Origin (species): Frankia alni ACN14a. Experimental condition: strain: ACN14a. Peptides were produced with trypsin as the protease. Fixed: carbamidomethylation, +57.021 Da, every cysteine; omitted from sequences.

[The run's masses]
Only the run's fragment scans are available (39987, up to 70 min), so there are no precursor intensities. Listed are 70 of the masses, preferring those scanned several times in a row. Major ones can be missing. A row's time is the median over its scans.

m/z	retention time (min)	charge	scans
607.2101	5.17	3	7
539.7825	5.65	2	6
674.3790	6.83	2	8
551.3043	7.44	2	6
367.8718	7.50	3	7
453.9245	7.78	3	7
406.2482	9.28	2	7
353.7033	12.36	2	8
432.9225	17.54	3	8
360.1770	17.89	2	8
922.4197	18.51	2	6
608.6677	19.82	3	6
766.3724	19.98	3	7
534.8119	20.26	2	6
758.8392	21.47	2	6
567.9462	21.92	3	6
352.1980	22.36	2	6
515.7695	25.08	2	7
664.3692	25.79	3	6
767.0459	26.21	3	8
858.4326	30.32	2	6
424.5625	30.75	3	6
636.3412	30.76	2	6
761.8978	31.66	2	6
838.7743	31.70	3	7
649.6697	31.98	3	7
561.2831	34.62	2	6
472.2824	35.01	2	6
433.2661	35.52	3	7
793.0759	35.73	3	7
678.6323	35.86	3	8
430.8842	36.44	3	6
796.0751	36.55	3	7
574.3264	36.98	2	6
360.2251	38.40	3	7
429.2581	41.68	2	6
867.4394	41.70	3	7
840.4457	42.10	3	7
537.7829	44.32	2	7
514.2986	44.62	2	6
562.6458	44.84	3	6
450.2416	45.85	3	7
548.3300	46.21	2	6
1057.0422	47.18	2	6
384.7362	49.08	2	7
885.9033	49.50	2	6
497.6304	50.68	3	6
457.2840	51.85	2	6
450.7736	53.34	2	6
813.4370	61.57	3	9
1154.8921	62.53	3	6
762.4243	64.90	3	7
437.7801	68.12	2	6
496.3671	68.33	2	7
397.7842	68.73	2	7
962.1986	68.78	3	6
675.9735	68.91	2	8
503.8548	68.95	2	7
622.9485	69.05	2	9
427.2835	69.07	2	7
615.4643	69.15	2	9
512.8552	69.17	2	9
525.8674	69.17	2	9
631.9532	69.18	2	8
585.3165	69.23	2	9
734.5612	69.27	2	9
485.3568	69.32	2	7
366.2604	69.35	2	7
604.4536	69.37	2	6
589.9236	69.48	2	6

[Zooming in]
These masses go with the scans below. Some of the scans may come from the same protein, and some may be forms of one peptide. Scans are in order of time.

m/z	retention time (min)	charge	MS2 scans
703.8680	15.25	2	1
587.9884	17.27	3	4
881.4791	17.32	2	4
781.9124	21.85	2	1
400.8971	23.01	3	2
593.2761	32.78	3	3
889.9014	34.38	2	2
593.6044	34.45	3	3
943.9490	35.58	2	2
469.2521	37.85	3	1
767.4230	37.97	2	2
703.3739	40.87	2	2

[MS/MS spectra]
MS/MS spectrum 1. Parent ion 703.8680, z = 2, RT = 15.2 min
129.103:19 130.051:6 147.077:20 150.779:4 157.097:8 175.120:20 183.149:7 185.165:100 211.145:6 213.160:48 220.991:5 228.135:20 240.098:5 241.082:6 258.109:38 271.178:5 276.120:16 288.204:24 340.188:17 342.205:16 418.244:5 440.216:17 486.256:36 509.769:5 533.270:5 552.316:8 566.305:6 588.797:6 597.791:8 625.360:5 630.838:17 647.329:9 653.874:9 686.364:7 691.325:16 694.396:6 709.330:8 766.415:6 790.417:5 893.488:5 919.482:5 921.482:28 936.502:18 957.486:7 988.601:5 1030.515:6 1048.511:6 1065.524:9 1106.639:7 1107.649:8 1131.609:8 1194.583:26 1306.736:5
Peak labels:
  130.051 y1-NH3
  147.077 y1
  183.149 int(PI-CO)
  185.165 a2
  211.145 int(PI)
  213.160 b2
  258.109 y2-H2O
  276.120 y2
  340.188 int(PIE)
  342.205 b3
  486.256 y4
  509.769 b9^2+
  533.270 y9^2+
  566.305 b10^2+
  588.797 y10-H2O^2+
  597.791 y10^2+
  630.838 b11^2+
  647.329 y11^2+
  766.415 b7-H2O
  893.488 a8
  921.482 b8
  936.502 y8
  1048.511 y9-NH3
  1065.524 y9
  1131.609 b10
  1194.583 y10
Match: LVEEGKQHPIEQ [99%]

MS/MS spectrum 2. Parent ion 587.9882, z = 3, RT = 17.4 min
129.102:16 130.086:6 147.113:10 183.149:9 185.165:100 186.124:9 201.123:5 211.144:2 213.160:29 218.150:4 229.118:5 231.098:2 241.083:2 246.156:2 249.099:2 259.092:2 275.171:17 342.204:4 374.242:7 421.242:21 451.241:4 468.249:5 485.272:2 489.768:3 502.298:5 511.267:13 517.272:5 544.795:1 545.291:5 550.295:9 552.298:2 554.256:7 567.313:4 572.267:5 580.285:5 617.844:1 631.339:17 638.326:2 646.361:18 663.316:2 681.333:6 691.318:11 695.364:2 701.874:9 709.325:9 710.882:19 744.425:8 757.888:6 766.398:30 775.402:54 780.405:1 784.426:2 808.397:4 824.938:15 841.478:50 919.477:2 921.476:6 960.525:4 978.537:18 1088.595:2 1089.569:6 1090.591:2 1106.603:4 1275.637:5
Against scan 1, the neutral mass is about 355.22 Da heavier. Recurring here: scan 1's b2, b3 and b8. Moved by the same mass, divided by the ion's charge: scan 1's y1 to 502.298 (y5 here), y2 to 631.339 (y6 here), y4 to 841.478 (y8 here), y9^2+ to 710.882 (y13^2+ here), y10^2+ to 775.402 (y14^2+ here).
Peak labels:
  129.102 y1-H2O
  130.086 y1-NH3
  147.113 y1
  183.149 int(PI-CO)
  185.165 a2
  186.124 int(GK)
  201.123 y2-NH3
  211.144 int(PI)
  213.160 b2
  218.150 y2
  229.118 int(VE)
  231.098 int(EE-CO)
  241.083 int(EE-H2O)
  259.092 int(EE)
  275.171 y3
  342.204 b3
  374.242 y4
  421.242 y8^2+
  451.241 int(GKQH)
  485.272 y5-NH3
  489.768 y9^2+
  502.298 y5
  517.272 y14^3+
  544.795 y10-H2O^2+
  545.291 y10-NH3^2+
  550.295 y15^3+
  567.313 int(PIEQV)
  617.844 y11^2+
  631.339 y6
  646.361 y12^2+
  701.874 y13-H2O^2+
  710.882 y13^2+
  744.425 y7
  775.402 y14^2+
  784.426 b7
  824.938 y15^2+
  841.478 y8
  921.476 b8
  960.525 y9-H2O
  978.537 y9
  1088.595 y10-H2O
  1089.569 y10-NH3
  1106.603 y10
Match: LVEEGKQHPIEQVGAK [99%]

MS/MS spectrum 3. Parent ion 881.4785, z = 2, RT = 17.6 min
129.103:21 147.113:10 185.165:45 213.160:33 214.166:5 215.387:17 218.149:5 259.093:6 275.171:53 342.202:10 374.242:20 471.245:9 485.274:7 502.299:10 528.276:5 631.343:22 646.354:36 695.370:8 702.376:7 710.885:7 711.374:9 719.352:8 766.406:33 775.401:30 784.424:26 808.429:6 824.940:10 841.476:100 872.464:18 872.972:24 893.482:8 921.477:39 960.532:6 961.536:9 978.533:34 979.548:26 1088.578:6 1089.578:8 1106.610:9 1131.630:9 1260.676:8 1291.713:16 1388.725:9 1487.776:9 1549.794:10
Same neutral mass as scan 2, in a different charge state and at about the same time. Recurring here: that scan's y6, y8, y9, y10, y12^2+, y13^2+, y14^2+ and y15^2+.
Peak labels:
  129.103 y1-H2O
  147.113 y1
  185.165 a2
  213.160 b2
  218.149 y2
  259.093 int(EE)
  275.171 y3
  342.202 b3
  374.242 y4
  471.245 b4
  485.274 y5-NH3
  502.299 y5
  528.276 b5
  631.343 y6
  646.354 y12^2+
  702.376 y13-NH3^2+
  710.885 y13^2+
  766.406 b7-H2O
  775.401 y14^2+
  784.424 b7
  808.429 b15^2+
  824.940 y15^2+
  841.476 y8
  872.464 p-H2O^2+
  872.972 p-NH3^2+
  893.482 a8
  921.477 b8
  960.532 y9-H2O
  978.533 y9
  1088.578 y10-H2O
  1089.578 y10-NH3
  1106.610 y10
  1131.630 b10
  1260.676 b11
  1291.713 y12
  1388.725 b12
  1487.776 b13
  1549.794 y14
Match: LVEEGKQHPIEQVGAK [99%]

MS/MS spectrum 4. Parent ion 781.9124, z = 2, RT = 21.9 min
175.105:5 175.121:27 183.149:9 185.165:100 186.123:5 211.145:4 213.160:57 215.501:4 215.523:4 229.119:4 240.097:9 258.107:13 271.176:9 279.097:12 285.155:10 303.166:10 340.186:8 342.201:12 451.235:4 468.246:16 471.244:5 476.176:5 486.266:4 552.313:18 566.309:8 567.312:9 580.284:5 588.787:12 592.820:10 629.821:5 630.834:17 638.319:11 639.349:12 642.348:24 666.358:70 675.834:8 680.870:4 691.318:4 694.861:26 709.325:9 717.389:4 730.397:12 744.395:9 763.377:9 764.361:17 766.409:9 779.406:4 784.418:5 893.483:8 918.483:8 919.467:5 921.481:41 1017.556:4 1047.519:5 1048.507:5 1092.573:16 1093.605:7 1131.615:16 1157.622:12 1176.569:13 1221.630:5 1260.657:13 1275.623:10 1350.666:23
Against scan 1, this peptide measures about 156.09 Da heavier. Shared peaks include scan 1's b2, b3, b8, b10, b10^2+ and b11^2+. Moved by the same mass: scan 1's y1 to 303.166 (y3 here), y4 to 642.348 (y6 here), y8 to 1092.573 (y10 here), y9 to 1221.630 (y11 here), y10 to 1350.666 (y12 here).
Peak labels:
  175.105 y2
  183.149 int(PI-CO)
  185.165 a2
  186.123 int(GK)
  211.145 int(PI)
  213.160 b2
  229.119 int(VE)
  240.097 int(EQ-H2O)
  258.107 int(EQ)
  285.155 y3-H2O
  303.166 y3
  340.186 int(PIE)
  342.201 b3
  468.246 int(PIEQ)
  471.244 b4
  566.309 b10^2+
  567.312 int(PIEQV)
  630.834 b11^2+
  642.348 y6
  675.834 y12^2+
  694.861 b12^2+
  744.395 b13^2+
  766.409 b7-H2O
  779.406 y7
  784.418 b7
  893.483 a8
  921.481 b8
  1017.556 y9-H2O
  1092.573 y10
  1131.615 b10
  1221.630 y11
  1260.657 b11
  1350.666 y12
Match: LVEEGKQHPIEQVG [99%]

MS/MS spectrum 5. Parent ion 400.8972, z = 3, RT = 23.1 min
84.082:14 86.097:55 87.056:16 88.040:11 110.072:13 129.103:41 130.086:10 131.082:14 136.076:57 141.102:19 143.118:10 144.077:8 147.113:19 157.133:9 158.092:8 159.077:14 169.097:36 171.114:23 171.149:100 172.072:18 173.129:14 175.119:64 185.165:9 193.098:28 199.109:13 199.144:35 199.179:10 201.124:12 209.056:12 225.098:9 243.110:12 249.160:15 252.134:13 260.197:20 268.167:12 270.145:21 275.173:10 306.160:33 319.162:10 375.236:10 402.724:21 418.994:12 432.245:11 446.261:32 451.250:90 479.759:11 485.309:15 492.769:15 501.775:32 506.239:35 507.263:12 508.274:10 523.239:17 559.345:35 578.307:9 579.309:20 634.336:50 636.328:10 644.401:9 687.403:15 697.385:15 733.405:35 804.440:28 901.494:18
Peak labels:
  84.082 imm K-NH3
  141.102 int(PA-CO)
  143.118 int(AV-CO)
  158.092 y1-NH3
  169.097 int(PA)
  171.114 int(AV)
  171.149 a2
  173.129 int(VT-CO)
  175.119 y1
  199.109 int(TP)
  199.144 b2
  201.124 int(VT)
  252.134 int(TPA-H2O)
  268.167 int(PAV)
  270.145 int(TPA)
  306.160 y2
  375.236 b8-NH3^2+
  402.724 y7^2+
  451.250 y8^2+
  492.769 y9-H2O^2+
  501.775 y9^2+
  506.239 y4
  634.336 y5
  733.405 y6
  804.440 y7
  901.494 y8
Match: VVTPAVKAEMR [99%]

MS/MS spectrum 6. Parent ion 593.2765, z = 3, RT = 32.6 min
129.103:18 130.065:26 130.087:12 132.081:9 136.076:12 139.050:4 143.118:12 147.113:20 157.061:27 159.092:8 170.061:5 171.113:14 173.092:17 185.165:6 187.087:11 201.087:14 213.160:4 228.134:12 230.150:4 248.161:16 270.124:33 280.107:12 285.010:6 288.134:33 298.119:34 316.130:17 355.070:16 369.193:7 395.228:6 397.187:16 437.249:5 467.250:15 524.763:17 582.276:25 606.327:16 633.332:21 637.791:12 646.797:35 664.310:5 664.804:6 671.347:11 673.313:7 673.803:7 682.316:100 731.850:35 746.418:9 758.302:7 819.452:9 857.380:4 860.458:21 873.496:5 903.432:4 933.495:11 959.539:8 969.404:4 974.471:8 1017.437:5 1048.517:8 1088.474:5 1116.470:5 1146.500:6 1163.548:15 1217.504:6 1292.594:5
Peak labels:
  129.103 y1-H2O
  130.087 y1-NH3
  143.118 int(VA-CO)
  147.113 y1
  159.092 imm W
  171.113 int(VA)
  173.092 int(AE-CO)
  201.087 int(AE)
  230.150 y2-H2O
  248.161 y2
  288.134 a2
  298.119 b2-H2O
  316.130 b2
  395.228 y3
  397.187 b3-H2O
  467.250 y8^2+
  524.763 y9^2+
  582.276 y10^2+
  606.327 y5
  637.791 y11-H2O^2+
  646.797 y11^2+
  673.313 y12-H2O^2+
  673.803 y12-NH3^2+
  682.316 y12^2+
  731.850 y13^2+
  819.452 y7
  933.495 y8
  1048.517 y9
  1163.548 y10
  1292.594 y11
Match: EWVAEDDNGRPNFTK [99%]
Looks chimeric with: GAVVNISSVNAR, charge 2, m/z 593.83; its peaks: b3 228.134, y6 633.332, y7 746.418, y8 860.458

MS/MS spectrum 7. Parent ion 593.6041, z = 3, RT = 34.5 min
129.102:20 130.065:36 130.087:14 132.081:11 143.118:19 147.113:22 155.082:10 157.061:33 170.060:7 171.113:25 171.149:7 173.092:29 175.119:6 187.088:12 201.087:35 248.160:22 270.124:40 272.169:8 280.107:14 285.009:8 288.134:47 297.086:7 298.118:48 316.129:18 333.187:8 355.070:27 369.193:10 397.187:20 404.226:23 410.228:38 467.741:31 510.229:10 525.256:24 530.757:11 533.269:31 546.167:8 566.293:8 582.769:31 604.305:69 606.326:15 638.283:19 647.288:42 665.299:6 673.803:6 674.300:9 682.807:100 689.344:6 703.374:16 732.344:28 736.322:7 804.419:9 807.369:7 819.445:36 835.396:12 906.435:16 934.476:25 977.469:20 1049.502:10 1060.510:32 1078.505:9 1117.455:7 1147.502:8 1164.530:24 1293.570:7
Against scan 6, this peptide measures about 0.98 Da heavier. The peaks in common include scan 6's b2, y1, y2, y5 and y7. Moved by the same mass, divided by the ion's charge: scan 6's y8 to 934.476, y8^2+ to 467.741, y9 to 1049.502, y9^2+ to 525.256, y10 to 1164.530.
Peak labels:
  129.102 y1-H2O
  130.087 y1-NH3
  143.118 int(VA-CO)
  147.113 y1
  171.113 int(VA)
  173.092 int(AE-CO)
  201.087 int(AE)
  248.160 y2
  288.134 a2
  298.118 b2-H2O
  316.129 b2
  397.187 b3-H2O
  410.228 y7^2+
  467.741 y8^2+
  525.256 y9^2+
  582.769 y10^2+
  606.326 y5
  638.283 y11-H2O^2+
  647.288 y11^2+
  673.803 y12-H2O^2+
  674.300 y12-NH3^2+
  682.807 y12^2+
  732.344 y13^2+
  819.445 y7
  934.476 y8
  1049.502 y9
  1147.502 y10-NH3
  1164.530 y10
  1293.570 y11
Match: EWVAEDDN(deam)GRPNFTK [99%]

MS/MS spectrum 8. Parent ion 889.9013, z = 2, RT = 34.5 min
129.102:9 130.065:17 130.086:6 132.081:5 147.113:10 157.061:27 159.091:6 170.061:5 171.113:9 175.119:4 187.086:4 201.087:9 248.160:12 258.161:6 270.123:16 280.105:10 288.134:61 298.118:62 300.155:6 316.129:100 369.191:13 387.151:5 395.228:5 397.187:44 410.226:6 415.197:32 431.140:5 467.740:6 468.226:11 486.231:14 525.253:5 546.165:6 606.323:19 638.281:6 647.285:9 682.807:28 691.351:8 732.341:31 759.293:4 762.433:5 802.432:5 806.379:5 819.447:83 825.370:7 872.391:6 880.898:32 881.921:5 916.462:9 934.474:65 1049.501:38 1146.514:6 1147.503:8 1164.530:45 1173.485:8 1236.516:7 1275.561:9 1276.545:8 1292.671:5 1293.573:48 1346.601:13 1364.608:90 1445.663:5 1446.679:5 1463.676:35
The same neutral mass as scan 7, in a different charge state and at about the same time. Shared peaks include scan 7's y8^2+, y9, y9^2+, y10, y11, y11^2+, y12^2+ and y13^2+.
Peak labels:
  129.102 y1-H2O
  130.086 y1-NH3
  147.113 y1
  159.091 imm W
  171.113 int(VA)
  201.087 int(AE)
  248.160 y2
  288.134 a2
  298.118 b2-H2O
  300.155 int(VAE)
  316.129 b2
  395.228 y3
  397.187 b3-H2O
  410.226 y7^2+
  415.197 b3
  431.140 int(AEDD)
  467.740 y8^2+
  468.226 b4-H2O
  486.231 b4
  525.253 y9^2+
  606.323 y5
  638.281 y11-H2O^2+
  647.285 y11^2+
  682.807 y12^2+
  732.341 y13^2+
  819.447 y7
  880.898 p-H2O^2+
  916.462 y8-H2O
  934.474 y8
  1049.501 y9
  1146.514 y10-H2O
  1147.503 y10-NH3
  1164.530 y10
  1173.485 b10
  1275.561 y11-H2O
  1276.545 y11-NH3
  1293.573 y11
  1346.601 y12-H2O
  1364.608 y12
  1445.663 y13-H2O
  1463.676 y13
Match: EWVAEDDN(deam)GRPNFTK [99%]

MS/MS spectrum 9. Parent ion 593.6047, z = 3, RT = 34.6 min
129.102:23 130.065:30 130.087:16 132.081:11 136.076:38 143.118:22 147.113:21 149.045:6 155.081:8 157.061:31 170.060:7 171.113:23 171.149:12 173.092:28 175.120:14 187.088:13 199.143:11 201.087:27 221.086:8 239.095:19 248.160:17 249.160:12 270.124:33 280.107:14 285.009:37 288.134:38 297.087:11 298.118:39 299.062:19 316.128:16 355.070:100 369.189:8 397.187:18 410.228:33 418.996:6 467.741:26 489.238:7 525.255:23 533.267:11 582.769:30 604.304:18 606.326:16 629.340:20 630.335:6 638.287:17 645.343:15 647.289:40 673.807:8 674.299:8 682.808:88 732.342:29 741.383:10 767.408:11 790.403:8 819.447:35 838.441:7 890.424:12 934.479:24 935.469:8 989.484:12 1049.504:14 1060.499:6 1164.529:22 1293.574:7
Same precursor as scan 7 and at about the same time. The peaks in common include that scan's y9, y9^2+, y10, y10^2+, y11, y11^2+, y12^2+ and y13^2+.
Peak labels:
  129.102 y1-H2O
  130.087 y1-NH3
  143.118 int(VA-CO)
  147.113 y1
  171.113 int(VA)
  173.092 int(AE-CO)
  201.087 int(AE)
  248.160 y2
  288.134 a2
  298.118 b2-H2O
  316.128 b2
  397.187 b3-H2O
  410.228 y7^2+
  467.741 y8^2+
  525.255 y9^2+
  582.769 y10^2+
  606.326 y5
  638.287 y11-H2O^2+
  647.289 y11^2+
  673.807 y12-H2O^2+
  674.299 y12-NH3^2+
  682.808 y12^2+
  732.342 y13^2+
  819.447 y7
  934.479 y8
  1049.504 y9
  1164.529 y10
  1293.574 y11
Match: EWVAEDDN(deam)GRPNFTK [99%]

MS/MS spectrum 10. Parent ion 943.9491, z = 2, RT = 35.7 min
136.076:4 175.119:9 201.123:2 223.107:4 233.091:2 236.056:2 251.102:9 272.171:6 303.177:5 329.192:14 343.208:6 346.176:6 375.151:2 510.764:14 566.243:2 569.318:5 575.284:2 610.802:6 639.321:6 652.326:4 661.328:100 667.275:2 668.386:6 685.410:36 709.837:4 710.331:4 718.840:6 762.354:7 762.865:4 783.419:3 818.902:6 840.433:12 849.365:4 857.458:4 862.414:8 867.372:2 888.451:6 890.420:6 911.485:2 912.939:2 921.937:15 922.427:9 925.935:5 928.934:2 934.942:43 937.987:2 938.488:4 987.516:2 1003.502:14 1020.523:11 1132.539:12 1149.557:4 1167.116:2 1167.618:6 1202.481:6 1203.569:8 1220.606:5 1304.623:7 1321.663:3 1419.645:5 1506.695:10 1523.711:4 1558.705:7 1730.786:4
Peak labels:
  136.076 imm Y
  175.119 y1
  201.123 int(SI)
  223.107 a2
  233.091 b2-H2O
  251.102 b2
  272.171 y2
  329.192 y3
  346.176 b3-H2O
  375.151 int(SDTA)
  510.764 y9^2+
  566.243 b5
  569.318 y5-NH3
  575.284 y10^2+
  610.802 y11^2+
  652.326 y12-H2O^2+
  661.328 y12^2+
  668.386 y6-NH3
  685.410 y6
  709.837 y13-H2O^2+
  710.331 y13-NH3^2+
  718.840 y13^2+
  762.354 y14^2+
  783.419 y7-NH3
  818.902 y15^2+
  840.433 y8-NH3
  849.365 b8-H2O
  857.458 y8
  862.414 y16^2+
  867.372 b8
  934.942 p-H2O^2+
  1003.502 y9-NH3
  1020.523 y9
  1132.539 y10-NH3
  1149.557 y10
  1202.481 b11
  1203.569 y11-NH3
  1220.606 y11
  1304.623 y12-NH3
  1419.645 y13-NH3
  1506.695 y14-NH3
  1523.711 y14
  1558.705 b14
Match: YSISDTAEYGDVTRGPR [99%]

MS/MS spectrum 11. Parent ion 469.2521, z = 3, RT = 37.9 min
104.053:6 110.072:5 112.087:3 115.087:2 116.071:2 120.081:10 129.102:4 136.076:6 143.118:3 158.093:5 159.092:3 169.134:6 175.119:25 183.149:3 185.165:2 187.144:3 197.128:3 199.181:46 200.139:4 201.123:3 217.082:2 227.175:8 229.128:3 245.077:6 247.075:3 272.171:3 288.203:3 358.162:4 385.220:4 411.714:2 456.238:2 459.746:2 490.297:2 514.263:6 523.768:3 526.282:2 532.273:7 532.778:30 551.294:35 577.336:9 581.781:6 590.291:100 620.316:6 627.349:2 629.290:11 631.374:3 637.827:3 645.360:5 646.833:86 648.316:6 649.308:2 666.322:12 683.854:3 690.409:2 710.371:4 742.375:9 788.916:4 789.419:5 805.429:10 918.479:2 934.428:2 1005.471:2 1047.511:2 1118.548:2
Peak labels:
  112.087 imm R-NH3
  120.081 imm F
  158.093 y1-NH3
  175.119 y1
  199.181 a2
  217.082 int(DE-CO)
  227.175 b2
  229.128 y2-NH3
  245.077 int(DE)
  358.162 int(LDE)
  385.220 int(IRD)
  411.714 y7^2+
  459.746 y8-NH3^2+
  514.263 int(DEIR)
  523.768 y9-H2O^2+
  532.778 y9^2+
  551.294 y5
  581.781 y10-NH3^2+
  590.291 y10^2+
  637.827 y11-H2O^2+
  646.833 y11^2+
  648.316 y6-H2O
  666.322 y6
  918.479 y8-NH3
Match: ILDEIRDGTFAR [99%]

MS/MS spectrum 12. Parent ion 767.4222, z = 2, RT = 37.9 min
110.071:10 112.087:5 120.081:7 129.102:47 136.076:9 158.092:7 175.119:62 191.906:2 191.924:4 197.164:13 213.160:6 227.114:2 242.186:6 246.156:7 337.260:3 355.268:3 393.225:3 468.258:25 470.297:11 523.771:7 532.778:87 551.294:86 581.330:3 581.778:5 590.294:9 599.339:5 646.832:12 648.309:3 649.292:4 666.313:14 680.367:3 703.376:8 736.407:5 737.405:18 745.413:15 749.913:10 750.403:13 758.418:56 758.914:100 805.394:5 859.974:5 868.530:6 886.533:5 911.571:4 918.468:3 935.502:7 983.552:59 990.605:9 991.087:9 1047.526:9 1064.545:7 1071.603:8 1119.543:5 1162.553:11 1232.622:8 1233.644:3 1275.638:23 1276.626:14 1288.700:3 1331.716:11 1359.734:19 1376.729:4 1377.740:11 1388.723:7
Relative to scan 11, the neutral mass is about 128.10 Da heavier. The peaks in common include that scan's y1, y5, y6, y9^2+, y10^2+ and y11^2+. Shifted by that mass: that scan's b2 to 355.268 (b3 here).
Peak labels:
  112.087 imm R-NH3
  120.081 imm F
  158.092 y1-NH3
  175.119 y1
  242.186 b2
  246.156 y2
  337.260 b3-H2O
  355.268 b3
  393.225 y3
  468.258 y8^2+
  470.297 b4
  523.771 y9-H2O^2+
  532.778 y9^2+
  551.294 y5
  581.330 b5-H2O
  581.778 y10-NH3^2+
  590.294 y10^2+
  599.339 b5
  646.832 y11^2+
  648.309 y6-H2O
  649.292 y6-NH3
  666.313 y6
  680.367 b12^2+
  703.376 y12^2+
  758.418 p-H2O^2+
  758.914 p-NH3^2+
  805.394 y7-NH3
  868.530 b7
  918.468 y8-NH3
  935.502 y8
  983.552 b8
  1047.526 y9-NH3
  1064.545 y9
  1162.553 y10-NH3
  1275.638 y11-NH3
  1288.700 b11
  1359.734 b12
  1388.723 y12-NH3
Match: KILDEIRDGTFAR [99%]

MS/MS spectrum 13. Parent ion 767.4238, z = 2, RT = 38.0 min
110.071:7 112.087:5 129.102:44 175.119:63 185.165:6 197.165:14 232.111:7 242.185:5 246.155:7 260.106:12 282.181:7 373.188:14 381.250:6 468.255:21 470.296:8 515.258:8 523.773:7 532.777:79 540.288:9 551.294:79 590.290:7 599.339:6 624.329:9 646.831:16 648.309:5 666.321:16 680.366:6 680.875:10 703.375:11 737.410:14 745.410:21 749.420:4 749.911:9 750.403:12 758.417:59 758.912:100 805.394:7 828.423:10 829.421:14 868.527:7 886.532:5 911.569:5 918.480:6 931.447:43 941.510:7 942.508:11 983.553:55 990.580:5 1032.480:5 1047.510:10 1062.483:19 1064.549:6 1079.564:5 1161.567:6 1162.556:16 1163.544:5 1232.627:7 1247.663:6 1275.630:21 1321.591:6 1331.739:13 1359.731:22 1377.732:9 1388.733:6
The same precursor as scan 12 and at about the same time. Recurring here: that scan's y5, y6, y8^2+, y9, y9^2+, y10^2+, y11^2+ and y12^2+.
Peak labels:
  112.087 imm R-NH3
  175.119 y1
  242.185 b2
  246.155 y2
  468.255 y8^2+
  470.296 b4
  523.773 y9-H2O^2+
  532.777 y9^2+
  551.294 y5
  590.290 y10^2+
  599.339 b5
  646.831 y11^2+
  648.309 y6-H2O
  666.321 y6
  680.366 b12^2+
  703.375 y12^2+
  758.417 p-H2O^2+
  758.912 p-NH3^2+
  805.394 y7-NH3
  868.527 b7
  918.480 y8-NH3
  983.553 b8
  1047.510 y9-NH3
  1064.549 y9
  1161.567 y10-H2O
  1162.556 y10-NH3
  1275.630 y11-NH3
  1331.739 a12
  1359.731 b12
Match: KILDEIRDGTFAR [99%]

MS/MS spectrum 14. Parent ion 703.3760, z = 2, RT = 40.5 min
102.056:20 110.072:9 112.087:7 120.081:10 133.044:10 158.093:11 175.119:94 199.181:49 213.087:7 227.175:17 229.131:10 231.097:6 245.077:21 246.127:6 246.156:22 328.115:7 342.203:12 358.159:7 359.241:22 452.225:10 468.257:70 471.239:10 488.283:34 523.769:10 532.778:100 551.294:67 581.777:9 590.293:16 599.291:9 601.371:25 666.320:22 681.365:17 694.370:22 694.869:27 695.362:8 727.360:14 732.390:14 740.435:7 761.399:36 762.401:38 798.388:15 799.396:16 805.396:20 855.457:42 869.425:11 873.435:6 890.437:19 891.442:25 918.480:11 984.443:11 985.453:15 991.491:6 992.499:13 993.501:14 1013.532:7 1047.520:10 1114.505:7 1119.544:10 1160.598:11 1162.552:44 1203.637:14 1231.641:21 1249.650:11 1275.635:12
The same neutral mass as scan 11, in a different charge state, but 3 min later. Shared peaks include scan 11's b2, y1, y5, y6, y9^2+ and y10^2+.
Peak labels:
  102.056 imm E
  112.087 imm R-NH3
  120.081 imm F
  158.093 y1-NH3
  175.119 y1
  199.181 a2
  227.175 b2
  229.131 y2-NH3
  245.077 int(DE)
  246.156 y2
  342.203 b3
  358.159 int(LDE)
  468.257 y8^2+
  523.769 y9-H2O^2+
  532.778 y9^2+
  551.294 y5
  581.777 y10-NH3^2+
  590.293 y10^2+
  666.320 y6
  694.370 p-H2O^2+
  694.869 p-NH3^2+
  740.435 b6
  805.396 y7-NH3
  855.457 b7
  918.480 y8-NH3
  1013.532 b9
  1047.520 y9-NH3
  1160.598 b10
  1162.552 y10-NH3
  1203.637 a11
  1231.641 b11
  1275.635 y11-NH3
Match: ILDEIRDGTFAR [99%]
Looks chimeric with: SGVAHFQAADETECLELAR, charge 3, m/z 702.00; its peaks: y3 359.241, b5 452.225, y4 488.283, b6 599.291, y5 601.371, y6 761.399, b8 798.388, b9 869.425, y7 890.437, y8 991.491

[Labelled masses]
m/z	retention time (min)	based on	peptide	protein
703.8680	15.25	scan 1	LVEEGKQHPIEQ	ilvC
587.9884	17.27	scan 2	LVEEGKQHPIEQVGAK	ilvC
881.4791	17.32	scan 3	LVEEGKQHPIEQVGAK	ilvC
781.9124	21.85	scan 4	LVEEGKQHPIEQVG	ilvC
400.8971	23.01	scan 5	VVTPAVKAEMR	ilvC
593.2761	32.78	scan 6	EWVAEDDNGRPNFTK	ilvC
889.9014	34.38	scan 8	EWVAEDDN(deam)GRPNFTK	ilvC
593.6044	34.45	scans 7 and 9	EWVAEDDN(deam)GRPNFTK	ilvC
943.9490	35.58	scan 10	YSISDTAEYGDVTRGPR	ilvC
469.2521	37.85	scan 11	ILDEIRDGTFAR	ilvC
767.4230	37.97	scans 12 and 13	KILDEIRDGTFAR	ilvC
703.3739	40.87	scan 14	ILDEIRDGTFAR	ilvC

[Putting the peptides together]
- Scans 1, 2, 3, 4, 5, 6, 7, 8, 9, 10, 11, 12, 13 and 14: 8 peptides of Ketol-acid reductoisomerase (NADP(+)) (ilvC, Q0RDI8). These scans cover residues 249-320 of its 330 residues.